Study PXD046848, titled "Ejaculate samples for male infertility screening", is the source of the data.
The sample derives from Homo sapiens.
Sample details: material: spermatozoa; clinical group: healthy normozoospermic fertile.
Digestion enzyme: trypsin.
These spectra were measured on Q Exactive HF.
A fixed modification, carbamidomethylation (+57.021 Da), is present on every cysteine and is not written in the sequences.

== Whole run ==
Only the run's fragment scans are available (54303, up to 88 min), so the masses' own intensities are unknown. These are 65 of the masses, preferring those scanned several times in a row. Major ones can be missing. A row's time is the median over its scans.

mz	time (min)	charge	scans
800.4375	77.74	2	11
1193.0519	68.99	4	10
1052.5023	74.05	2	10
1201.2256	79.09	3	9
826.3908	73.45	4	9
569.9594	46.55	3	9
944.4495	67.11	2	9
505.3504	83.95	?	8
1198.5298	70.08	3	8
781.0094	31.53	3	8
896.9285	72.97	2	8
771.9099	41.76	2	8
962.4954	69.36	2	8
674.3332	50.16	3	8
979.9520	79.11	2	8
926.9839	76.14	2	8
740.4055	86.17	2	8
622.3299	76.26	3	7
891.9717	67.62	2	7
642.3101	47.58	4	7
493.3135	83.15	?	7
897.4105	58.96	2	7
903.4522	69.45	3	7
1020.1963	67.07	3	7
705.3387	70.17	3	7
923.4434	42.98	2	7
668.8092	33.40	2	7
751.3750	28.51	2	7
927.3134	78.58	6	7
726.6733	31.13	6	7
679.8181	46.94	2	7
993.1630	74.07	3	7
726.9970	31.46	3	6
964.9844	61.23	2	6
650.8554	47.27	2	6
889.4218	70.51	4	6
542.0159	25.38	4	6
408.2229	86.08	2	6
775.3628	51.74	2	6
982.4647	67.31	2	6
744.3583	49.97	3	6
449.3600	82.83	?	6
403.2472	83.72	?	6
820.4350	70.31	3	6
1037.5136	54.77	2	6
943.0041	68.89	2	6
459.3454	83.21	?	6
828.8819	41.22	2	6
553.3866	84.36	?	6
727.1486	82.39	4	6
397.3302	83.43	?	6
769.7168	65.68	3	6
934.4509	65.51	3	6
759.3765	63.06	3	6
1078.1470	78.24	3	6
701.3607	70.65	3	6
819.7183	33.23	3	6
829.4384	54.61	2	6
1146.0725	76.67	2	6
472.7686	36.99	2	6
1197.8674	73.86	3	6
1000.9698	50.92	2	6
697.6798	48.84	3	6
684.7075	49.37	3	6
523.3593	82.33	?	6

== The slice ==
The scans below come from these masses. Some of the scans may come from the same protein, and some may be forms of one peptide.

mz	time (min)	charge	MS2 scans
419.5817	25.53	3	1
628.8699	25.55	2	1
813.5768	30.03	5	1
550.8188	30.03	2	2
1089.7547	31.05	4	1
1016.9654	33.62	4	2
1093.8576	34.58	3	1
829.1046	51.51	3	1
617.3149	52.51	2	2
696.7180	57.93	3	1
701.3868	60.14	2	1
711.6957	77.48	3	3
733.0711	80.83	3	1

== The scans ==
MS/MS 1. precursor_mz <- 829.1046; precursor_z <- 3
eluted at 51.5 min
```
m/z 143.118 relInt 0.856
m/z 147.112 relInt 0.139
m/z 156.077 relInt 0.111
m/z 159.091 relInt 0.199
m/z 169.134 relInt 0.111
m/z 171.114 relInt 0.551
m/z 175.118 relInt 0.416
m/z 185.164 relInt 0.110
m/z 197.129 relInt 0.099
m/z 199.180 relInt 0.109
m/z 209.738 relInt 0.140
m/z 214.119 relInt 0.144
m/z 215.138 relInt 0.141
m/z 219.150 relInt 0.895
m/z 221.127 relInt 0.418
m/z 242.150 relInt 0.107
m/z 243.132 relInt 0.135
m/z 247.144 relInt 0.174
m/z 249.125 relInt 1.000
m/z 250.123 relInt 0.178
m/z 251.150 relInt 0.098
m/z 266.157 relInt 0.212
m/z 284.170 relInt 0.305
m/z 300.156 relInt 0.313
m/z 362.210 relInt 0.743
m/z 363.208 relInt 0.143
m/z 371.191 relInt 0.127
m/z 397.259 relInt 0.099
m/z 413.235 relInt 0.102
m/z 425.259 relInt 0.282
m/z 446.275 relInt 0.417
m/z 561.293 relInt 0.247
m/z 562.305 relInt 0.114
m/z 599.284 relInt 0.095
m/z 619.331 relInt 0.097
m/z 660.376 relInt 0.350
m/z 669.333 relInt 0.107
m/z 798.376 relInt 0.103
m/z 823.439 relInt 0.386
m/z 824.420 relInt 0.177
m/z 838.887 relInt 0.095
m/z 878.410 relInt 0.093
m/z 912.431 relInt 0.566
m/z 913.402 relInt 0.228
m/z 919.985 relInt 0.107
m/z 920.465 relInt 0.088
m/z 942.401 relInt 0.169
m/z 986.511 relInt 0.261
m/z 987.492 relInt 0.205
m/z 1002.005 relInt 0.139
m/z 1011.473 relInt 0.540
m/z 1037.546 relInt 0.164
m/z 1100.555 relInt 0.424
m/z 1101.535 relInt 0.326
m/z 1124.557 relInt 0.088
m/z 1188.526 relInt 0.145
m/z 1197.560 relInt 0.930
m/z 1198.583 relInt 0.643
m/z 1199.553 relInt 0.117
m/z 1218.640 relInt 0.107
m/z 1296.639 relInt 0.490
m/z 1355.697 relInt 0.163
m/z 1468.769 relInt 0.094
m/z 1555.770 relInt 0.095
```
Fragment ions: a2 (143.118), y1 (147.112), imm. W (159.091), b2 (171.114), y2 (284.170), b3 (300.156), int LEQ (371.191), y3 (397.259), b4 (413.235), prec-NH3+++ (823.439), y15++ (919.985), y10 (1218.640), y11 (1355.697), y12 (1468.769)
Assignment: GIELAYLEQLHGQHEAWLIHK
Confidence in the match: 99%
Source protein: Deoxyguanosine kinase, mitochondrial (DGUOK, Q16854)
Another precursor seems to contribute: TFLVWVNEEDHLR [z=2] - y1 (175.118), b2 (249.125), b3 (362.210), y3 (425.259), y5 (669.333), y6 (798.376), y9 (1197.560), y10 (1296.639)

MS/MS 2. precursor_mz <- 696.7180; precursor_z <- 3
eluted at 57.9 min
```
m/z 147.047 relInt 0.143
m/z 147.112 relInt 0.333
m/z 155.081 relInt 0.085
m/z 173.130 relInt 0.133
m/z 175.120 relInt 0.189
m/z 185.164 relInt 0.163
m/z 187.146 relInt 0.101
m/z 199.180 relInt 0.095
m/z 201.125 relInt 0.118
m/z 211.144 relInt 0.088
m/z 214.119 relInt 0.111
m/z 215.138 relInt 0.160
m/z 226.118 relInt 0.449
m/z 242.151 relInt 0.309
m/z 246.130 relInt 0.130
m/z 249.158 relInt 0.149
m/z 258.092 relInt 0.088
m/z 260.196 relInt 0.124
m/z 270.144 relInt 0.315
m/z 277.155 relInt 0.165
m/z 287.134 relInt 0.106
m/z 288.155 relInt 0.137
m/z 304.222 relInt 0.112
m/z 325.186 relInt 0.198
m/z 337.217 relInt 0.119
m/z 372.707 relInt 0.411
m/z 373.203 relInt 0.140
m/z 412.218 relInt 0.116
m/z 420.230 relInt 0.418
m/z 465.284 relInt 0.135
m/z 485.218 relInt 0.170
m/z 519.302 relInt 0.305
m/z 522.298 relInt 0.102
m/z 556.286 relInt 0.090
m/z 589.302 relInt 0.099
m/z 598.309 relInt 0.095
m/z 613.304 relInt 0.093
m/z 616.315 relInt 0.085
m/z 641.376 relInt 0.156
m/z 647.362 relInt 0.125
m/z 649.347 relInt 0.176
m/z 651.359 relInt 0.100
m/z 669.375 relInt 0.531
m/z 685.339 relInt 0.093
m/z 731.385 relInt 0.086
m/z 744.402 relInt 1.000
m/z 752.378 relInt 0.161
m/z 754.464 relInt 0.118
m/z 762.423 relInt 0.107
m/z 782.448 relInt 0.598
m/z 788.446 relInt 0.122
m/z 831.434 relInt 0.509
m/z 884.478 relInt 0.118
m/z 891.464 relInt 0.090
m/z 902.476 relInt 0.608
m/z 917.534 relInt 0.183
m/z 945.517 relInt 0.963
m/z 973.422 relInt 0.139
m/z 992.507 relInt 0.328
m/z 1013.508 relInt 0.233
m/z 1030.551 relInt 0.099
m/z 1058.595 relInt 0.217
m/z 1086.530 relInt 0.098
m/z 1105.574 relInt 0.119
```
Fragment ions: y1 (147.112), a2 (187.146), b2 (215.138), int PQ (226.118), int LQ (242.151), int IY-CO (249.158), y2 (260.196), int IY (277.155), int QAS (287.134), int PQV (325.186), y6++ (372.707), int SPQV (412.218), y3 (420.230), b4 (465.284), int PQVC (485.218), y4 (519.302), b5 (522.298), a6 (641.376), y5 (647.362), b6-H2O (651.359), b6 (669.375), y6 (744.402), a7 (754.464), b7 (782.448), y7 (831.434), y8-H2O (884.478), y8 (902.476), b8 (945.517), y9-NH3 (1013.508), y9 (1030.551), b9 (1058.595)
Assignment: ITLHGFIYLQASPQVCLK
Confidence in the match: 99%
Source protein: Deoxyguanosine kinase, mitochondrial (DGUOK, Q16854)

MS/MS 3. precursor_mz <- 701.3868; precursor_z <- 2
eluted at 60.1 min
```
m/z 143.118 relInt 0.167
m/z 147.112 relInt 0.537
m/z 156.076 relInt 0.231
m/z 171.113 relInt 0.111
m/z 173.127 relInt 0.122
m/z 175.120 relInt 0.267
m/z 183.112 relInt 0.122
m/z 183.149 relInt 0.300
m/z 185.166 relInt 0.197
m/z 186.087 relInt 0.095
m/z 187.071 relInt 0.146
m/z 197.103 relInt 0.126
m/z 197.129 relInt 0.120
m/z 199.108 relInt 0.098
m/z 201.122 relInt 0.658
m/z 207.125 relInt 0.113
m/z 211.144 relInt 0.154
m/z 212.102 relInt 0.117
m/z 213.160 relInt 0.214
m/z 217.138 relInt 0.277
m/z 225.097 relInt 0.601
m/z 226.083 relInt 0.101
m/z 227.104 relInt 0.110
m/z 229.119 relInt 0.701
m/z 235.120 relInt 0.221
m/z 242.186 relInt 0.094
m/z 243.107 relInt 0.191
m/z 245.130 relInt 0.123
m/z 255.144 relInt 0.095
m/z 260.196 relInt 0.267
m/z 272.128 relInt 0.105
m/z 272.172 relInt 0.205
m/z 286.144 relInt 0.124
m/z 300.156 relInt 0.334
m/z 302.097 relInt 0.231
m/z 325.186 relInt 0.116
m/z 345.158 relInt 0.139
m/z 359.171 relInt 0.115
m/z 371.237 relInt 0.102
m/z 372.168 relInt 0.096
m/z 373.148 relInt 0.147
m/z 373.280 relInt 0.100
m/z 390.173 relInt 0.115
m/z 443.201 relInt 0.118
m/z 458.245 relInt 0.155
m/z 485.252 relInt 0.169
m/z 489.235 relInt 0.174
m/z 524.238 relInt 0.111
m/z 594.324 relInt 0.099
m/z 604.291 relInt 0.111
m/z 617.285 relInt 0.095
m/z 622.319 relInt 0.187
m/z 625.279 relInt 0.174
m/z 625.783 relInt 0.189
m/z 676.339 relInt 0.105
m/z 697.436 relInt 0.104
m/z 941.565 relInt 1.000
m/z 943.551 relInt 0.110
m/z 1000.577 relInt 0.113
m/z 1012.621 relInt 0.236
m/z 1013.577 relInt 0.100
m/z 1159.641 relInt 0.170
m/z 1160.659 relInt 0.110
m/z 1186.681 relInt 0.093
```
Fragment ions: y1 (175.120), b2-H2O (225.097), b2-NH3 (226.083), b2 (243.107), y2-NH3 (255.144), y2 (272.172), int PFN (359.171), y3 (371.237), b3-H2O (372.168), b3-NH3 (373.148), b3 (390.173), b4-H2O (443.201), y6 (697.436), y8 (941.565), y10 (1159.641)
Assignment: QNFAPFNVLVPR
Confidence in the match: 99%
Source protein: Ciliary microtubule-associated protein 3 (CIMAP3, Q8TCI5)

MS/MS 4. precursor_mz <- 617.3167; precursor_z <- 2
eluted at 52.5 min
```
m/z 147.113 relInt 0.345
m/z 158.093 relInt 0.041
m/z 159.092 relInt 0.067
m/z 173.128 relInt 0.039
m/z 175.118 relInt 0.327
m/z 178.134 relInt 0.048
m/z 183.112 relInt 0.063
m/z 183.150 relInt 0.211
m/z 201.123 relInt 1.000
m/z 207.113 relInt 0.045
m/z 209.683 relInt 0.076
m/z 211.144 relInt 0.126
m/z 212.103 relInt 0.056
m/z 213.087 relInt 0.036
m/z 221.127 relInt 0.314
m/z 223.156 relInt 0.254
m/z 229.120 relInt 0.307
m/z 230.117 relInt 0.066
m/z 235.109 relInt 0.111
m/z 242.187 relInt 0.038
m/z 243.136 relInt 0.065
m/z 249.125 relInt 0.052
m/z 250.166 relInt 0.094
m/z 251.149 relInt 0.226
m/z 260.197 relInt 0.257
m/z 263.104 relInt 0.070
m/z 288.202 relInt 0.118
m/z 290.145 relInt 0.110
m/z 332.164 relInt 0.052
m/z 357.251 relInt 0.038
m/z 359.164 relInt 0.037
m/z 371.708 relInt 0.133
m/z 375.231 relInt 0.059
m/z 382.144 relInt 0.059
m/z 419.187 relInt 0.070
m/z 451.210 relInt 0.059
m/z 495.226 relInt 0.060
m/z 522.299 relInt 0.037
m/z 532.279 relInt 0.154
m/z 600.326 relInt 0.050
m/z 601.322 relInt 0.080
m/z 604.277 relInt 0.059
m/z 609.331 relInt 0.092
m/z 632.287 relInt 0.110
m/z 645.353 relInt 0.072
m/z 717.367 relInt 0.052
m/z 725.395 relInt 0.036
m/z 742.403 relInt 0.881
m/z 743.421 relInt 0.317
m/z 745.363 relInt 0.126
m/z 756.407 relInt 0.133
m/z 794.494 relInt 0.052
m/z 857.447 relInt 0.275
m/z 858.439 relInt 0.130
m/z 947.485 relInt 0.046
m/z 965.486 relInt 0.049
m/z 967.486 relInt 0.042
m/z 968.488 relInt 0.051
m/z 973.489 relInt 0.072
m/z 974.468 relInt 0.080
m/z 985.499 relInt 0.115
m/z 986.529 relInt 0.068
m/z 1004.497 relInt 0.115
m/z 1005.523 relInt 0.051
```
Fragment ions: y1-NH3 (158.093), y1 (175.118), a2 (221.127), b2 (249.125), b3-H2O (359.164), y3 (375.231), y4 (522.299), y5 (609.331), y6 (756.407), y7 (857.447), y8-H2O (967.486), y8-NH3 (968.488), y8 (985.499)
Assignment: TFQTFSFLSR
Confidence in the match: 99%
Source protein: Deoxyguanosine kinase, mitochondrial (DGUOK, Q16854)

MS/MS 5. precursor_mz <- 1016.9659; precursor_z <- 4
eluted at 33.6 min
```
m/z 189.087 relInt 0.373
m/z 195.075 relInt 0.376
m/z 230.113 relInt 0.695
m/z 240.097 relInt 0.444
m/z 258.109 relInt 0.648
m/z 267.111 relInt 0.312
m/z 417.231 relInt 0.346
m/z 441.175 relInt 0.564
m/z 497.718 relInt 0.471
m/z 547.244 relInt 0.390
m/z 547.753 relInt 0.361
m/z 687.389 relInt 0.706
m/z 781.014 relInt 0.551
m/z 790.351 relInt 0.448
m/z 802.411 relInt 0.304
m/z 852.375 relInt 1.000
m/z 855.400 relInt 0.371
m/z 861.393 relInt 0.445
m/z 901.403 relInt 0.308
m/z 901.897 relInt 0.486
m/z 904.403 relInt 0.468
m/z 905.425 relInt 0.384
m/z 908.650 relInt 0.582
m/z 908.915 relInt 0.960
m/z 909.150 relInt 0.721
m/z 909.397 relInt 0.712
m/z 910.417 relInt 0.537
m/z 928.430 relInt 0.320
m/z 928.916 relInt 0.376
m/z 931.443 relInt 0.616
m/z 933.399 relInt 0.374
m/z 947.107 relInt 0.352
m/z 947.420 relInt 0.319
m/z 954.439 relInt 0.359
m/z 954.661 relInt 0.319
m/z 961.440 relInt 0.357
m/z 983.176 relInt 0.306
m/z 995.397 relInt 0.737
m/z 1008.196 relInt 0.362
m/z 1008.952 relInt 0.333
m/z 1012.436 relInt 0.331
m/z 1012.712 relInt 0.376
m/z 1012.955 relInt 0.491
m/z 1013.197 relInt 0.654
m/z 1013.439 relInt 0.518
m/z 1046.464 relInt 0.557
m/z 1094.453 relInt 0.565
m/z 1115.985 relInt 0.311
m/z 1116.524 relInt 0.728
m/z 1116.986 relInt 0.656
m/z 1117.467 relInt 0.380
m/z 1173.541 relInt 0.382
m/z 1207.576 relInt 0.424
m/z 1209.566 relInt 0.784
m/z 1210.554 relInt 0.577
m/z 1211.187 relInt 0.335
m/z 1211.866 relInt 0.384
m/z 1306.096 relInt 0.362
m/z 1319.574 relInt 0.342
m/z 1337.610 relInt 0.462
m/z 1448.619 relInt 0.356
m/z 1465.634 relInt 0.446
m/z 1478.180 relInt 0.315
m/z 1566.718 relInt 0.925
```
Fragment ions: y2-H2O (189.087), a2 (230.113), b2-H2O (240.097), b2 (258.109), int EH (267.111), y4 (417.231), b8-H2O++ (441.175), b9-H2O++ (497.718), b10-H2O++ (547.244), y6 (687.389), y7 (802.411), b15-NH3++ (852.375), b16-NH3++ (901.897), y15++ (908.915), b16++ (910.417), y8 (931.443), b9-NH3 (995.397), b9 (1012.436), prec-NH3++++ (1012.712), prec-NH3++++ iso1 (1012.955), prec-NH3++++ iso2 (1013.197), prec-NH3++++ iso3 (1013.439), y9 (1046.464), b10-NH3 (1094.453), b20-H2O++ (1115.985), b11-NH3 (1207.576), y22++ (1306.096), y11-H2O (1319.574), y11 (1337.610), y12-NH3 (1448.619), y12 (1465.634), y13 (1566.718)
Assignment: QESSESHNIVITEHEVAQDDHLTQQYN[Deamidated]EDRNPIST
Confidence in the match: 85%
Also possible: something else, probability 15%
Source protein: Semenogelin-2 (SEMG2, Q02383)

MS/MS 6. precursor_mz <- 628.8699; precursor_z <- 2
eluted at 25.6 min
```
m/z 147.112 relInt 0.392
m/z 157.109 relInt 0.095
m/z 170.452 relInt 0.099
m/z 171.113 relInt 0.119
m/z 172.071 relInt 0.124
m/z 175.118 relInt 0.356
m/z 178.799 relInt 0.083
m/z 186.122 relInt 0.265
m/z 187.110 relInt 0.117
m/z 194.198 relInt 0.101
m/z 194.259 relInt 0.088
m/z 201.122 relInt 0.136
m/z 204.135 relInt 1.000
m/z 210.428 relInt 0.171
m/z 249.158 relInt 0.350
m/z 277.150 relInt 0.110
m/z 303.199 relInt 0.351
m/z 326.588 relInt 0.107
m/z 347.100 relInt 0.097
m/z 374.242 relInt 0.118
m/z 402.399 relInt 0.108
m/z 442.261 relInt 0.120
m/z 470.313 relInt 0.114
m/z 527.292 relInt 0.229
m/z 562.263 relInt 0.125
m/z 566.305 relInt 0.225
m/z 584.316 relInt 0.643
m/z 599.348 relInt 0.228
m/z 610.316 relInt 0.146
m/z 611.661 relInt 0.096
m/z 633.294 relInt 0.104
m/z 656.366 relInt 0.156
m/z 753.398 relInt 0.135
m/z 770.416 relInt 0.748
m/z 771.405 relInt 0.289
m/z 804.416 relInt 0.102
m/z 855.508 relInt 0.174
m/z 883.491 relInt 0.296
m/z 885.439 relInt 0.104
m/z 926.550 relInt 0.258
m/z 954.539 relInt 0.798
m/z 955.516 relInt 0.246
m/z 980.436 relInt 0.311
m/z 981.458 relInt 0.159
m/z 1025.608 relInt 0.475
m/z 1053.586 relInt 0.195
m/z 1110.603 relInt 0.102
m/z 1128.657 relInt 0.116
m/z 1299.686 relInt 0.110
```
Fragment ions: y1 (147.112), int AV (171.113), int GN (172.071), y2-H2O (186.122), y2-NH3 (187.110), int LS (201.122), y2 (204.135), y3 (303.199), y4 (374.242), b8++ (442.261), b4 (470.313), b5 (599.348), b6 (656.366), b7-NH3 (753.398), b7 (770.416), a8 (855.508), b8 (883.491), b9 (954.539), a10 (1025.608), b10 (1053.586)
Assignment: RLSIEGNIAVGK
Confidence in the match: 99%
Source protein: Deoxyguanosine kinase, mitochondrial (DGUOK, Q16854)

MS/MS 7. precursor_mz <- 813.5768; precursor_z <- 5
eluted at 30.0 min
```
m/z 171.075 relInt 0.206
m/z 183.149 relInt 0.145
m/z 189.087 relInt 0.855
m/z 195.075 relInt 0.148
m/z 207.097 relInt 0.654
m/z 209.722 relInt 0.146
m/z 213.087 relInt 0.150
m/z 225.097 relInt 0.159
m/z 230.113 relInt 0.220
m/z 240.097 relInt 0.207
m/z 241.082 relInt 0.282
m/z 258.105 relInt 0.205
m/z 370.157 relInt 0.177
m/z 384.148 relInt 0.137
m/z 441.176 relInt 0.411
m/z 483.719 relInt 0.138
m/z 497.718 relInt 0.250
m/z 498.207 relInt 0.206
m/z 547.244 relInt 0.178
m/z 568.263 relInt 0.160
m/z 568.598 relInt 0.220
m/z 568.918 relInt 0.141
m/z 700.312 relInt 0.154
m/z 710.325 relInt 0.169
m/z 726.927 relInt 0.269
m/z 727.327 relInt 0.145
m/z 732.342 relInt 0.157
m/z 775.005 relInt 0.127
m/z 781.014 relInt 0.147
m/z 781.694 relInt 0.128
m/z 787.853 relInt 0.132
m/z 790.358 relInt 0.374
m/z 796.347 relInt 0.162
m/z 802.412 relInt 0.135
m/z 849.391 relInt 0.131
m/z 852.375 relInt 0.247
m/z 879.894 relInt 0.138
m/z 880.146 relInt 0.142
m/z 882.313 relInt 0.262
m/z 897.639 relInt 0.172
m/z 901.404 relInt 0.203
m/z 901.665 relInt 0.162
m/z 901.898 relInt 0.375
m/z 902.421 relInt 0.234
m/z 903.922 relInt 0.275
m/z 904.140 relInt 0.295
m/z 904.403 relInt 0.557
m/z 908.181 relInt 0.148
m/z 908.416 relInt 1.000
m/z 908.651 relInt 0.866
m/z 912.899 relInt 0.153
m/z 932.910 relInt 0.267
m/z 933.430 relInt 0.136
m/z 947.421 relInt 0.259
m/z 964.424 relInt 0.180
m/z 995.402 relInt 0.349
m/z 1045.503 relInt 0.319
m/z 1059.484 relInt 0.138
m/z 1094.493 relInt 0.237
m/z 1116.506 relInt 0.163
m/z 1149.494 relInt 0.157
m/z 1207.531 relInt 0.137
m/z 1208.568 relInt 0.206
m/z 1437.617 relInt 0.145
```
Fragment ions: y2-H2O (189.087), y2 (207.097), int SH (225.097), a2 (230.113), b2-H2O (240.097), b2-NH3 (241.082), b2 (258.105), b7-H2O++ (384.148), b8-H2O++ (441.176), b9-H2O++ (497.718), b9-NH3++ (498.207), b10-H2O++ (547.244), b14-NH3++ (787.853), y7 (802.412), b15-NH3++ (852.375), b8-NH3 (882.313), b16-H2O++ (901.404), b16-NH3++ (901.898), y24+++ (947.421), b9-NH3 (995.402), y9 (1045.503), b10-NH3 (1094.493), b20-NH3++ (1116.506), y10 (1208.568)
Assignment: QESSESHNIVITEHEVAQDDHLTQQYNEDRNPIST
Confidence in the match: 60%
Also possible: something else, probability 40%
Source protein: Semenogelin-2 (SEMG2, Q02383), if the peptide is right

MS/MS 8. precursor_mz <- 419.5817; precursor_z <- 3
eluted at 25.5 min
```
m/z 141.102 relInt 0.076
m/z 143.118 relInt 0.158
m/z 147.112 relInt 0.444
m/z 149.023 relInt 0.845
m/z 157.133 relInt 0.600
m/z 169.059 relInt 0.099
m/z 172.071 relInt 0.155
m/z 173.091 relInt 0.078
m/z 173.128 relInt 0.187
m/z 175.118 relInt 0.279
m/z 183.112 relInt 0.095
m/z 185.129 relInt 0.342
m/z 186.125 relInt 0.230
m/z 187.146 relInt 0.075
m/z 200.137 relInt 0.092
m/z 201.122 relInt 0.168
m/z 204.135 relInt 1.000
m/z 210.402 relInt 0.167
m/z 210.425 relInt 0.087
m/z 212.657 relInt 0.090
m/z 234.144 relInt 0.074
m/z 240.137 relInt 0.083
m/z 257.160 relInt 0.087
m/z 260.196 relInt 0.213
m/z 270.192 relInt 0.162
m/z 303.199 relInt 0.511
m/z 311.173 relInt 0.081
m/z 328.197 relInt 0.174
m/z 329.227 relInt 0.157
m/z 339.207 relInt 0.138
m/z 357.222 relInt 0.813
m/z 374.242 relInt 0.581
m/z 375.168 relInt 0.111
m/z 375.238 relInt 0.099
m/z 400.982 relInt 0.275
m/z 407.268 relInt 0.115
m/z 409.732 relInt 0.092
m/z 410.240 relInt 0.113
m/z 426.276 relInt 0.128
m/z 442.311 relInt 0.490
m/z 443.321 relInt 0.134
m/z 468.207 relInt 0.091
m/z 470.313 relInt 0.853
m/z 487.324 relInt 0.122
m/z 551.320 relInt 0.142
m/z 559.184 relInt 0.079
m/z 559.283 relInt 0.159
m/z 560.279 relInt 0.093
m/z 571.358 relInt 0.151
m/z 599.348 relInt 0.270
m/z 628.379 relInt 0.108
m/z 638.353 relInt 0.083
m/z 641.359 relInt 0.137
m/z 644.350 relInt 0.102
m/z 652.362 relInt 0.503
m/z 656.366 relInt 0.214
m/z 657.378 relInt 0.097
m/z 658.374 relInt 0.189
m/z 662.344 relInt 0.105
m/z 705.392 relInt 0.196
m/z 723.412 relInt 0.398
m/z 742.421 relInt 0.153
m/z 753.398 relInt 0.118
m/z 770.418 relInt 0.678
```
The same neutral mass as scan 6, at another charge and at about the same time. Recurring here: scan 6's b4, b5, b6, b7, y1, y2, y3 and y4.
Fragment ions: y1 (147.112), int IA-CO (157.133), int GN (172.071), int LS-CO (173.128), int LS-H2O (183.112), int IA (185.129), y2-H2O (186.125), int LS (201.122), y2 (204.135), b2 (270.192), y3 (303.199), a3 (329.227), b3 (357.222), y4 (374.242), a4 (442.311), b4 (470.313), y5 (487.324), a5 (571.358), b5 (599.348), a6 (628.379), b6-H2O (638.353), y7-NH3 (641.359), b6 (656.366), a7 (742.421), b7-NH3 (753.398), b7 (770.418)
Assignment: RLSIEGNIAVGK
Confidence in the match: 99%
Source protein: Deoxyguanosine kinase, mitochondrial (DGUOK, Q16854)

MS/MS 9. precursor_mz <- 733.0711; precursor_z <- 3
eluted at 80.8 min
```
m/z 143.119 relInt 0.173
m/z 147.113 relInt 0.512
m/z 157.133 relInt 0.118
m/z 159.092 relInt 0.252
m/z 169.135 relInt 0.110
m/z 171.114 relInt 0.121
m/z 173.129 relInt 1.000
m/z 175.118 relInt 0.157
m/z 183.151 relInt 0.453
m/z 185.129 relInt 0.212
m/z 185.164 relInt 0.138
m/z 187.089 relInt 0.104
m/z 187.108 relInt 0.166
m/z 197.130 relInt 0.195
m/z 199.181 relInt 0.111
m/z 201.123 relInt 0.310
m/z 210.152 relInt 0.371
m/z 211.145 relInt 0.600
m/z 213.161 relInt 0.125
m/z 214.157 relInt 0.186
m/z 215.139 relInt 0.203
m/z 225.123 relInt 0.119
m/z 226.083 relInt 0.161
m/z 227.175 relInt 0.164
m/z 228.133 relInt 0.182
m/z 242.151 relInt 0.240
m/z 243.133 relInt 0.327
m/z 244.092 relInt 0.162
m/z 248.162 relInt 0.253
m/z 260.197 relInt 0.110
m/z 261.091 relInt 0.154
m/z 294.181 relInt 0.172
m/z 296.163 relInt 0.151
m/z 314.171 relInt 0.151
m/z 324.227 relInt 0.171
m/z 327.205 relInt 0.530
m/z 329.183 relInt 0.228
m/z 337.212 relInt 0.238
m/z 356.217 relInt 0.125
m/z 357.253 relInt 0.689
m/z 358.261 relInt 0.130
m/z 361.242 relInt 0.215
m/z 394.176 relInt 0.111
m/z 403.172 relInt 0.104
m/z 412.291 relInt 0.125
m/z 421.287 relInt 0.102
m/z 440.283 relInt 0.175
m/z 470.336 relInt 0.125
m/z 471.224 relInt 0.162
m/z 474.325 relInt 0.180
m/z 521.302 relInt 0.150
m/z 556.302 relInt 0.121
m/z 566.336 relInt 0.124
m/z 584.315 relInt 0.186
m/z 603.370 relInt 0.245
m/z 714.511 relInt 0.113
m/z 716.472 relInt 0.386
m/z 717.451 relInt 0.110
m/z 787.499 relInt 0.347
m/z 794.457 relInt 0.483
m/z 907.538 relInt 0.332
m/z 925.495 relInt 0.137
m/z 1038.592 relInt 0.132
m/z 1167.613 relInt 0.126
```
Fragment ions: y1 (147.113), a2 (183.151), b2 (211.145), y2 (248.162), int EAL-H2O (296.163), int EAL (314.171), b3 (324.227), int LEI (356.217), y3 (361.242), b4 (421.287), y4 (474.325), int PLMEL (584.315), y5 (603.370), y7 (787.499), b7 (794.457), b8 (907.538), b9 (1038.592), b10 (1167.613)
Assignment: LPLPLMELMENEALEILTK
Confidence in the match: 90%
Source protein: Cation channel sperm-associated auxiliary subunit zeta (CATSPERZ, Q9NTU4)

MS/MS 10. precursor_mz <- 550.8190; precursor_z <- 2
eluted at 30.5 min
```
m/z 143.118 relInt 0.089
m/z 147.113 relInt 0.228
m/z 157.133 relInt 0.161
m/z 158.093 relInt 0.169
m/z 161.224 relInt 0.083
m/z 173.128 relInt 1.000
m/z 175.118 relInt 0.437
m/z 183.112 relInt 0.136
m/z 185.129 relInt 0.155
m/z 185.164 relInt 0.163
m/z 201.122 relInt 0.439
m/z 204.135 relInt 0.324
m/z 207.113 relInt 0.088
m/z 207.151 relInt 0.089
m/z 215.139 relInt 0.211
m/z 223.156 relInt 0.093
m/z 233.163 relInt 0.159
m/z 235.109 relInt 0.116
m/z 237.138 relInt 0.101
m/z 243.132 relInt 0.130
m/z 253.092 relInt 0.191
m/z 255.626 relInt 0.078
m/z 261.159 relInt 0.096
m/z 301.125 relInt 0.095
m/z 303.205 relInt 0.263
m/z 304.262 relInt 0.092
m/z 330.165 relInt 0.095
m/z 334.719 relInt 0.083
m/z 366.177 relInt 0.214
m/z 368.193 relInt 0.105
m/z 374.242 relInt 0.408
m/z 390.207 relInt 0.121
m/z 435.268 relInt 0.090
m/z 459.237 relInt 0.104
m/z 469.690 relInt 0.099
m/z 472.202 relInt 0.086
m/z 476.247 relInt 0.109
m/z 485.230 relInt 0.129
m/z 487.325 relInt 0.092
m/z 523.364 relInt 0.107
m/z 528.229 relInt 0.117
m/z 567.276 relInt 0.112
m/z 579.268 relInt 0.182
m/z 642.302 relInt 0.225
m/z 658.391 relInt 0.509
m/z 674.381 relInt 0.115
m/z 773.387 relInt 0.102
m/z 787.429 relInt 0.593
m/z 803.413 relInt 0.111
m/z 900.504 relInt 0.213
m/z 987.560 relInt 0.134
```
Compared with scan 8, this peptide measures about 156.10 Da lighter. Shared peaks include that scan's y1, y2, y3, y4 and y5. Moved by the same mass: that scan's b3 to 201.122 (b2 here).
Fragment ions: y1 (147.113), int IA-CO (157.133), a2 (173.128), b2-H2O (183.112), int IA (185.129), b2 (201.122), y2 (204.135), int IE-CO (215.139), int IE (243.132), y3 (303.205), int SIE (330.165), y4 (374.242), y5 (487.325), y7 (658.391), y8 (787.429), y9 (900.504), y10 (987.560)
Assignment: LSIEGNIAVGK
Confidence in the match: 99%
Source protein: Deoxyguanosine kinase, mitochondrial (DGUOK, Q16854)

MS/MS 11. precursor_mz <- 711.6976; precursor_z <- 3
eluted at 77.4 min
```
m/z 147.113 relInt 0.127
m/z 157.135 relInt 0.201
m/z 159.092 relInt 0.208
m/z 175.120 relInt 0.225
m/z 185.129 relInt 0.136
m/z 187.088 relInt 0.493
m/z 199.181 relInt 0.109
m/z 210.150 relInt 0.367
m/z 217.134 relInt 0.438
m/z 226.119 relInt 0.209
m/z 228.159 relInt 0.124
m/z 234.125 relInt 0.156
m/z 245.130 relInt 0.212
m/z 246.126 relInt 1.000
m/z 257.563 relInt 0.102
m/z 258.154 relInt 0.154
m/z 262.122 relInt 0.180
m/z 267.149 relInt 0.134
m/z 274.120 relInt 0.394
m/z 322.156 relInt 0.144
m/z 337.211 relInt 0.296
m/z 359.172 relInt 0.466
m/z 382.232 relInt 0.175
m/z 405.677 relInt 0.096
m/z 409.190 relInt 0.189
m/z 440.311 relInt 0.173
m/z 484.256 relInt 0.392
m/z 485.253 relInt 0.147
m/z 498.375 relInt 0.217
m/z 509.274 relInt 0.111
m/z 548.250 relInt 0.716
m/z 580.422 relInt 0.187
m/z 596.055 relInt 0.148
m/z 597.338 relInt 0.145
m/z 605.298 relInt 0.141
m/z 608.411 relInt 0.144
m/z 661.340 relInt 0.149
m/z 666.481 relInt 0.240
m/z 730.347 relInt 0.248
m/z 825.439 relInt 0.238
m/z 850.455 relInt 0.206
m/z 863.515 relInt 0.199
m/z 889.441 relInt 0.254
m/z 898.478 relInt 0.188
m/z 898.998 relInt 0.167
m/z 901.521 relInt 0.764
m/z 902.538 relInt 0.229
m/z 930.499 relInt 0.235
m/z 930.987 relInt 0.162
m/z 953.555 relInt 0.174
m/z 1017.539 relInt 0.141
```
Fragment ions: imm. W (159.092), y1 (175.120), a2 (246.126), b2 (274.120), y2 (322.156), int PFN (359.172), y4-CH4SO (484.256), y8++ (509.274), y4 (548.250), y5-CH4SO (597.338), y5 (661.340), int PFNLEE (730.347), y7 (889.441), y15++ (930.499), y8 (1017.539)
Assignment: SWPFNLEEIKDLLPEM[Oxidation]R
Confidence in the match: 90%
Source protein: Ribonuclease T2 (RNASET2, O00584)

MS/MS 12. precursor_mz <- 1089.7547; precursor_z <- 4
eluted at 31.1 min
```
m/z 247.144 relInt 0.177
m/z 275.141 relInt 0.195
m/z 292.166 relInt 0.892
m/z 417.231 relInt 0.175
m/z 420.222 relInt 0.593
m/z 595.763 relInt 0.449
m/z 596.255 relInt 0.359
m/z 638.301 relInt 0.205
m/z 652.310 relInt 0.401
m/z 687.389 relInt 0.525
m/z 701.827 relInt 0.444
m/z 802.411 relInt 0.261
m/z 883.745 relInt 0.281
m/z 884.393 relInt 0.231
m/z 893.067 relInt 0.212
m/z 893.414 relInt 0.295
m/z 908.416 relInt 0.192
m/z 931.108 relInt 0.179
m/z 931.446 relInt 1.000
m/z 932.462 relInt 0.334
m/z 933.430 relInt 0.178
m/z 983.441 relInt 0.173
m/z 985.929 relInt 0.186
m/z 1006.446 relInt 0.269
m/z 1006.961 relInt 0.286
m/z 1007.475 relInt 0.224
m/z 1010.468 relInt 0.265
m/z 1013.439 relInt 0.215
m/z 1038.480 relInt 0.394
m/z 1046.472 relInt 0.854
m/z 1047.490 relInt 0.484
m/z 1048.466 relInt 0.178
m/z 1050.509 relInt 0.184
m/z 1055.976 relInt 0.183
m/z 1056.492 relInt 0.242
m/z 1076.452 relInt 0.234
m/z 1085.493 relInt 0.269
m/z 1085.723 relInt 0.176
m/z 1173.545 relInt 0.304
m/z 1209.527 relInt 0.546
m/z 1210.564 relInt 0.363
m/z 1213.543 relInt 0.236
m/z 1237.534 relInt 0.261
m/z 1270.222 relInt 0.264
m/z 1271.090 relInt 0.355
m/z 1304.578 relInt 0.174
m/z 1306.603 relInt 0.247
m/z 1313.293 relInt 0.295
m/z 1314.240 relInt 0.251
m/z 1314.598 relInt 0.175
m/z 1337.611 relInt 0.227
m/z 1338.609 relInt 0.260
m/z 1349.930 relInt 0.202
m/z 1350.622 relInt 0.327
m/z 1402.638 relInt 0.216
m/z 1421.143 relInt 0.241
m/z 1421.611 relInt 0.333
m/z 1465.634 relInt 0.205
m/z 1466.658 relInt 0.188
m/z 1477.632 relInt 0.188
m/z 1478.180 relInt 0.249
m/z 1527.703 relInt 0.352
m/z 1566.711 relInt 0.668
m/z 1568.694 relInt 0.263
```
Compared with scan 5, the neutral mass is about 291.16 Da heavier. Shared peaks include scan 5's y4, y6, y7, y8, y9, y11, y12 and y13.
Fragment ions: b4++ (275.141), b2 (292.166), y4 (417.231), b3 (420.222), b10++ (595.763), b11++ (652.310), y6 (687.389), b12++ (701.827), y7 (802.411), b23+++ (893.067), y8 (931.446), b16-NH3++ (933.430), y9 (1046.472), b18-NH3++ (1047.490), a9 (1048.466), b9 (1076.452), prec-NH3++++ (1085.493), y10 (1209.527), y21++ (1237.534), y11 (1337.611), y11 iso1 (1338.609), b12 (1402.638), y24++ (1421.143), y12 (1465.634), y13 (1566.711)
Assignment: YKQESSESHNIVITEHEVAQDDHLTQQYN[Deamidated]EDRNPIST
Confidence in the match: 98%
Source protein: Semenogelin-2 (SEMG2, Q02383)

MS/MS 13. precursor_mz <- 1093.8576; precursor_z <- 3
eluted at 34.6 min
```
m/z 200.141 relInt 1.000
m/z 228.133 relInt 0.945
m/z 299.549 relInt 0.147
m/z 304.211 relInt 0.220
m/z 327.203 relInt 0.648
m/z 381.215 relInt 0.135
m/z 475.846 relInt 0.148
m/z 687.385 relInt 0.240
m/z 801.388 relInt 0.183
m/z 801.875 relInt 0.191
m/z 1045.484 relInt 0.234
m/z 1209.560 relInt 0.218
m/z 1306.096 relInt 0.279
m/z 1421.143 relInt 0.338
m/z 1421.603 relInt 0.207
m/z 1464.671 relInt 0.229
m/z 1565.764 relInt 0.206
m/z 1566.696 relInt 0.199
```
Fragment ions: a2 (200.141), b2 (228.133), b3 (327.203), y6 (687.385), b14++ (801.388), y9 (1045.484), b13 (1464.671)
Assignment: NIVITEHEVAQDDHLTQQYNEDRNPIST
Confidence in the match: 60%
Also possible: something else, probability 40%
Source protein: Semenogelin-2 (SEMG2, Q02383), if the peptide is right

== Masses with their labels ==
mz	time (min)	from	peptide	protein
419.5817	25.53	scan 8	RLSIEGNIAVGK	DGUOK
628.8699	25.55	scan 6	RLSIEGNIAVGK	DGUOK
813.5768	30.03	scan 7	QESSESHNIVITEHEVAQDDHLTQQYNEDRNPIST (uncertain)	SEMG2, if the peptide is right
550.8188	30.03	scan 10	LSIEGNIAVGK	DGUOK
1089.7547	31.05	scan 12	YKQESSESHNIVITEHEVAQDDHLTQQYN[Deamidated]EDRNPIST	SEMG2
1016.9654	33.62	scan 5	QESSESHNIVITEHEVAQDDHLTQQYN[Deamidated]EDRNPIST	SEMG2
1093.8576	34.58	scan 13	NIVITEHEVAQDDHLTQQYNEDRNPIST (uncertain)	SEMG2, if the peptide is right
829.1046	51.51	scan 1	GIELAYLEQLHGQHEAWLIHK	DGUOK
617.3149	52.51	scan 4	TFQTFSFLSR	DGUOK
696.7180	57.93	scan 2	ITLHGFIYLQASPQVCLK	DGUOK
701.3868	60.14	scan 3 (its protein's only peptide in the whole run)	QNFAPFNVLVPR	CIMAP3 (rests on one peptide)
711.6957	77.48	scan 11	SWPFNLEEIKDLLPEM[Oxidation]R	RNASET2
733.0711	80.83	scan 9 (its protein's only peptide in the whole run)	LPLPLMELMENEALEILTK	CATSPERZ (rests on one peptide)

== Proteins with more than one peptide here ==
- Scans 1, 2, 4, 6, 8 and 10: 5 peptides of Deoxyguanosine kinase, mitochondrial (DGUOK, Q16854). These scans cover residues 40-51, 109-118, 184-201 and 213-233 of its 277 residues.
- Scans 5 and 12: 2 peptides of Semenogelin-2 (SEMG2, Q02383). These scans cover residues 546-582 of its 582 residues. Scans 7 and 13 may belong here too.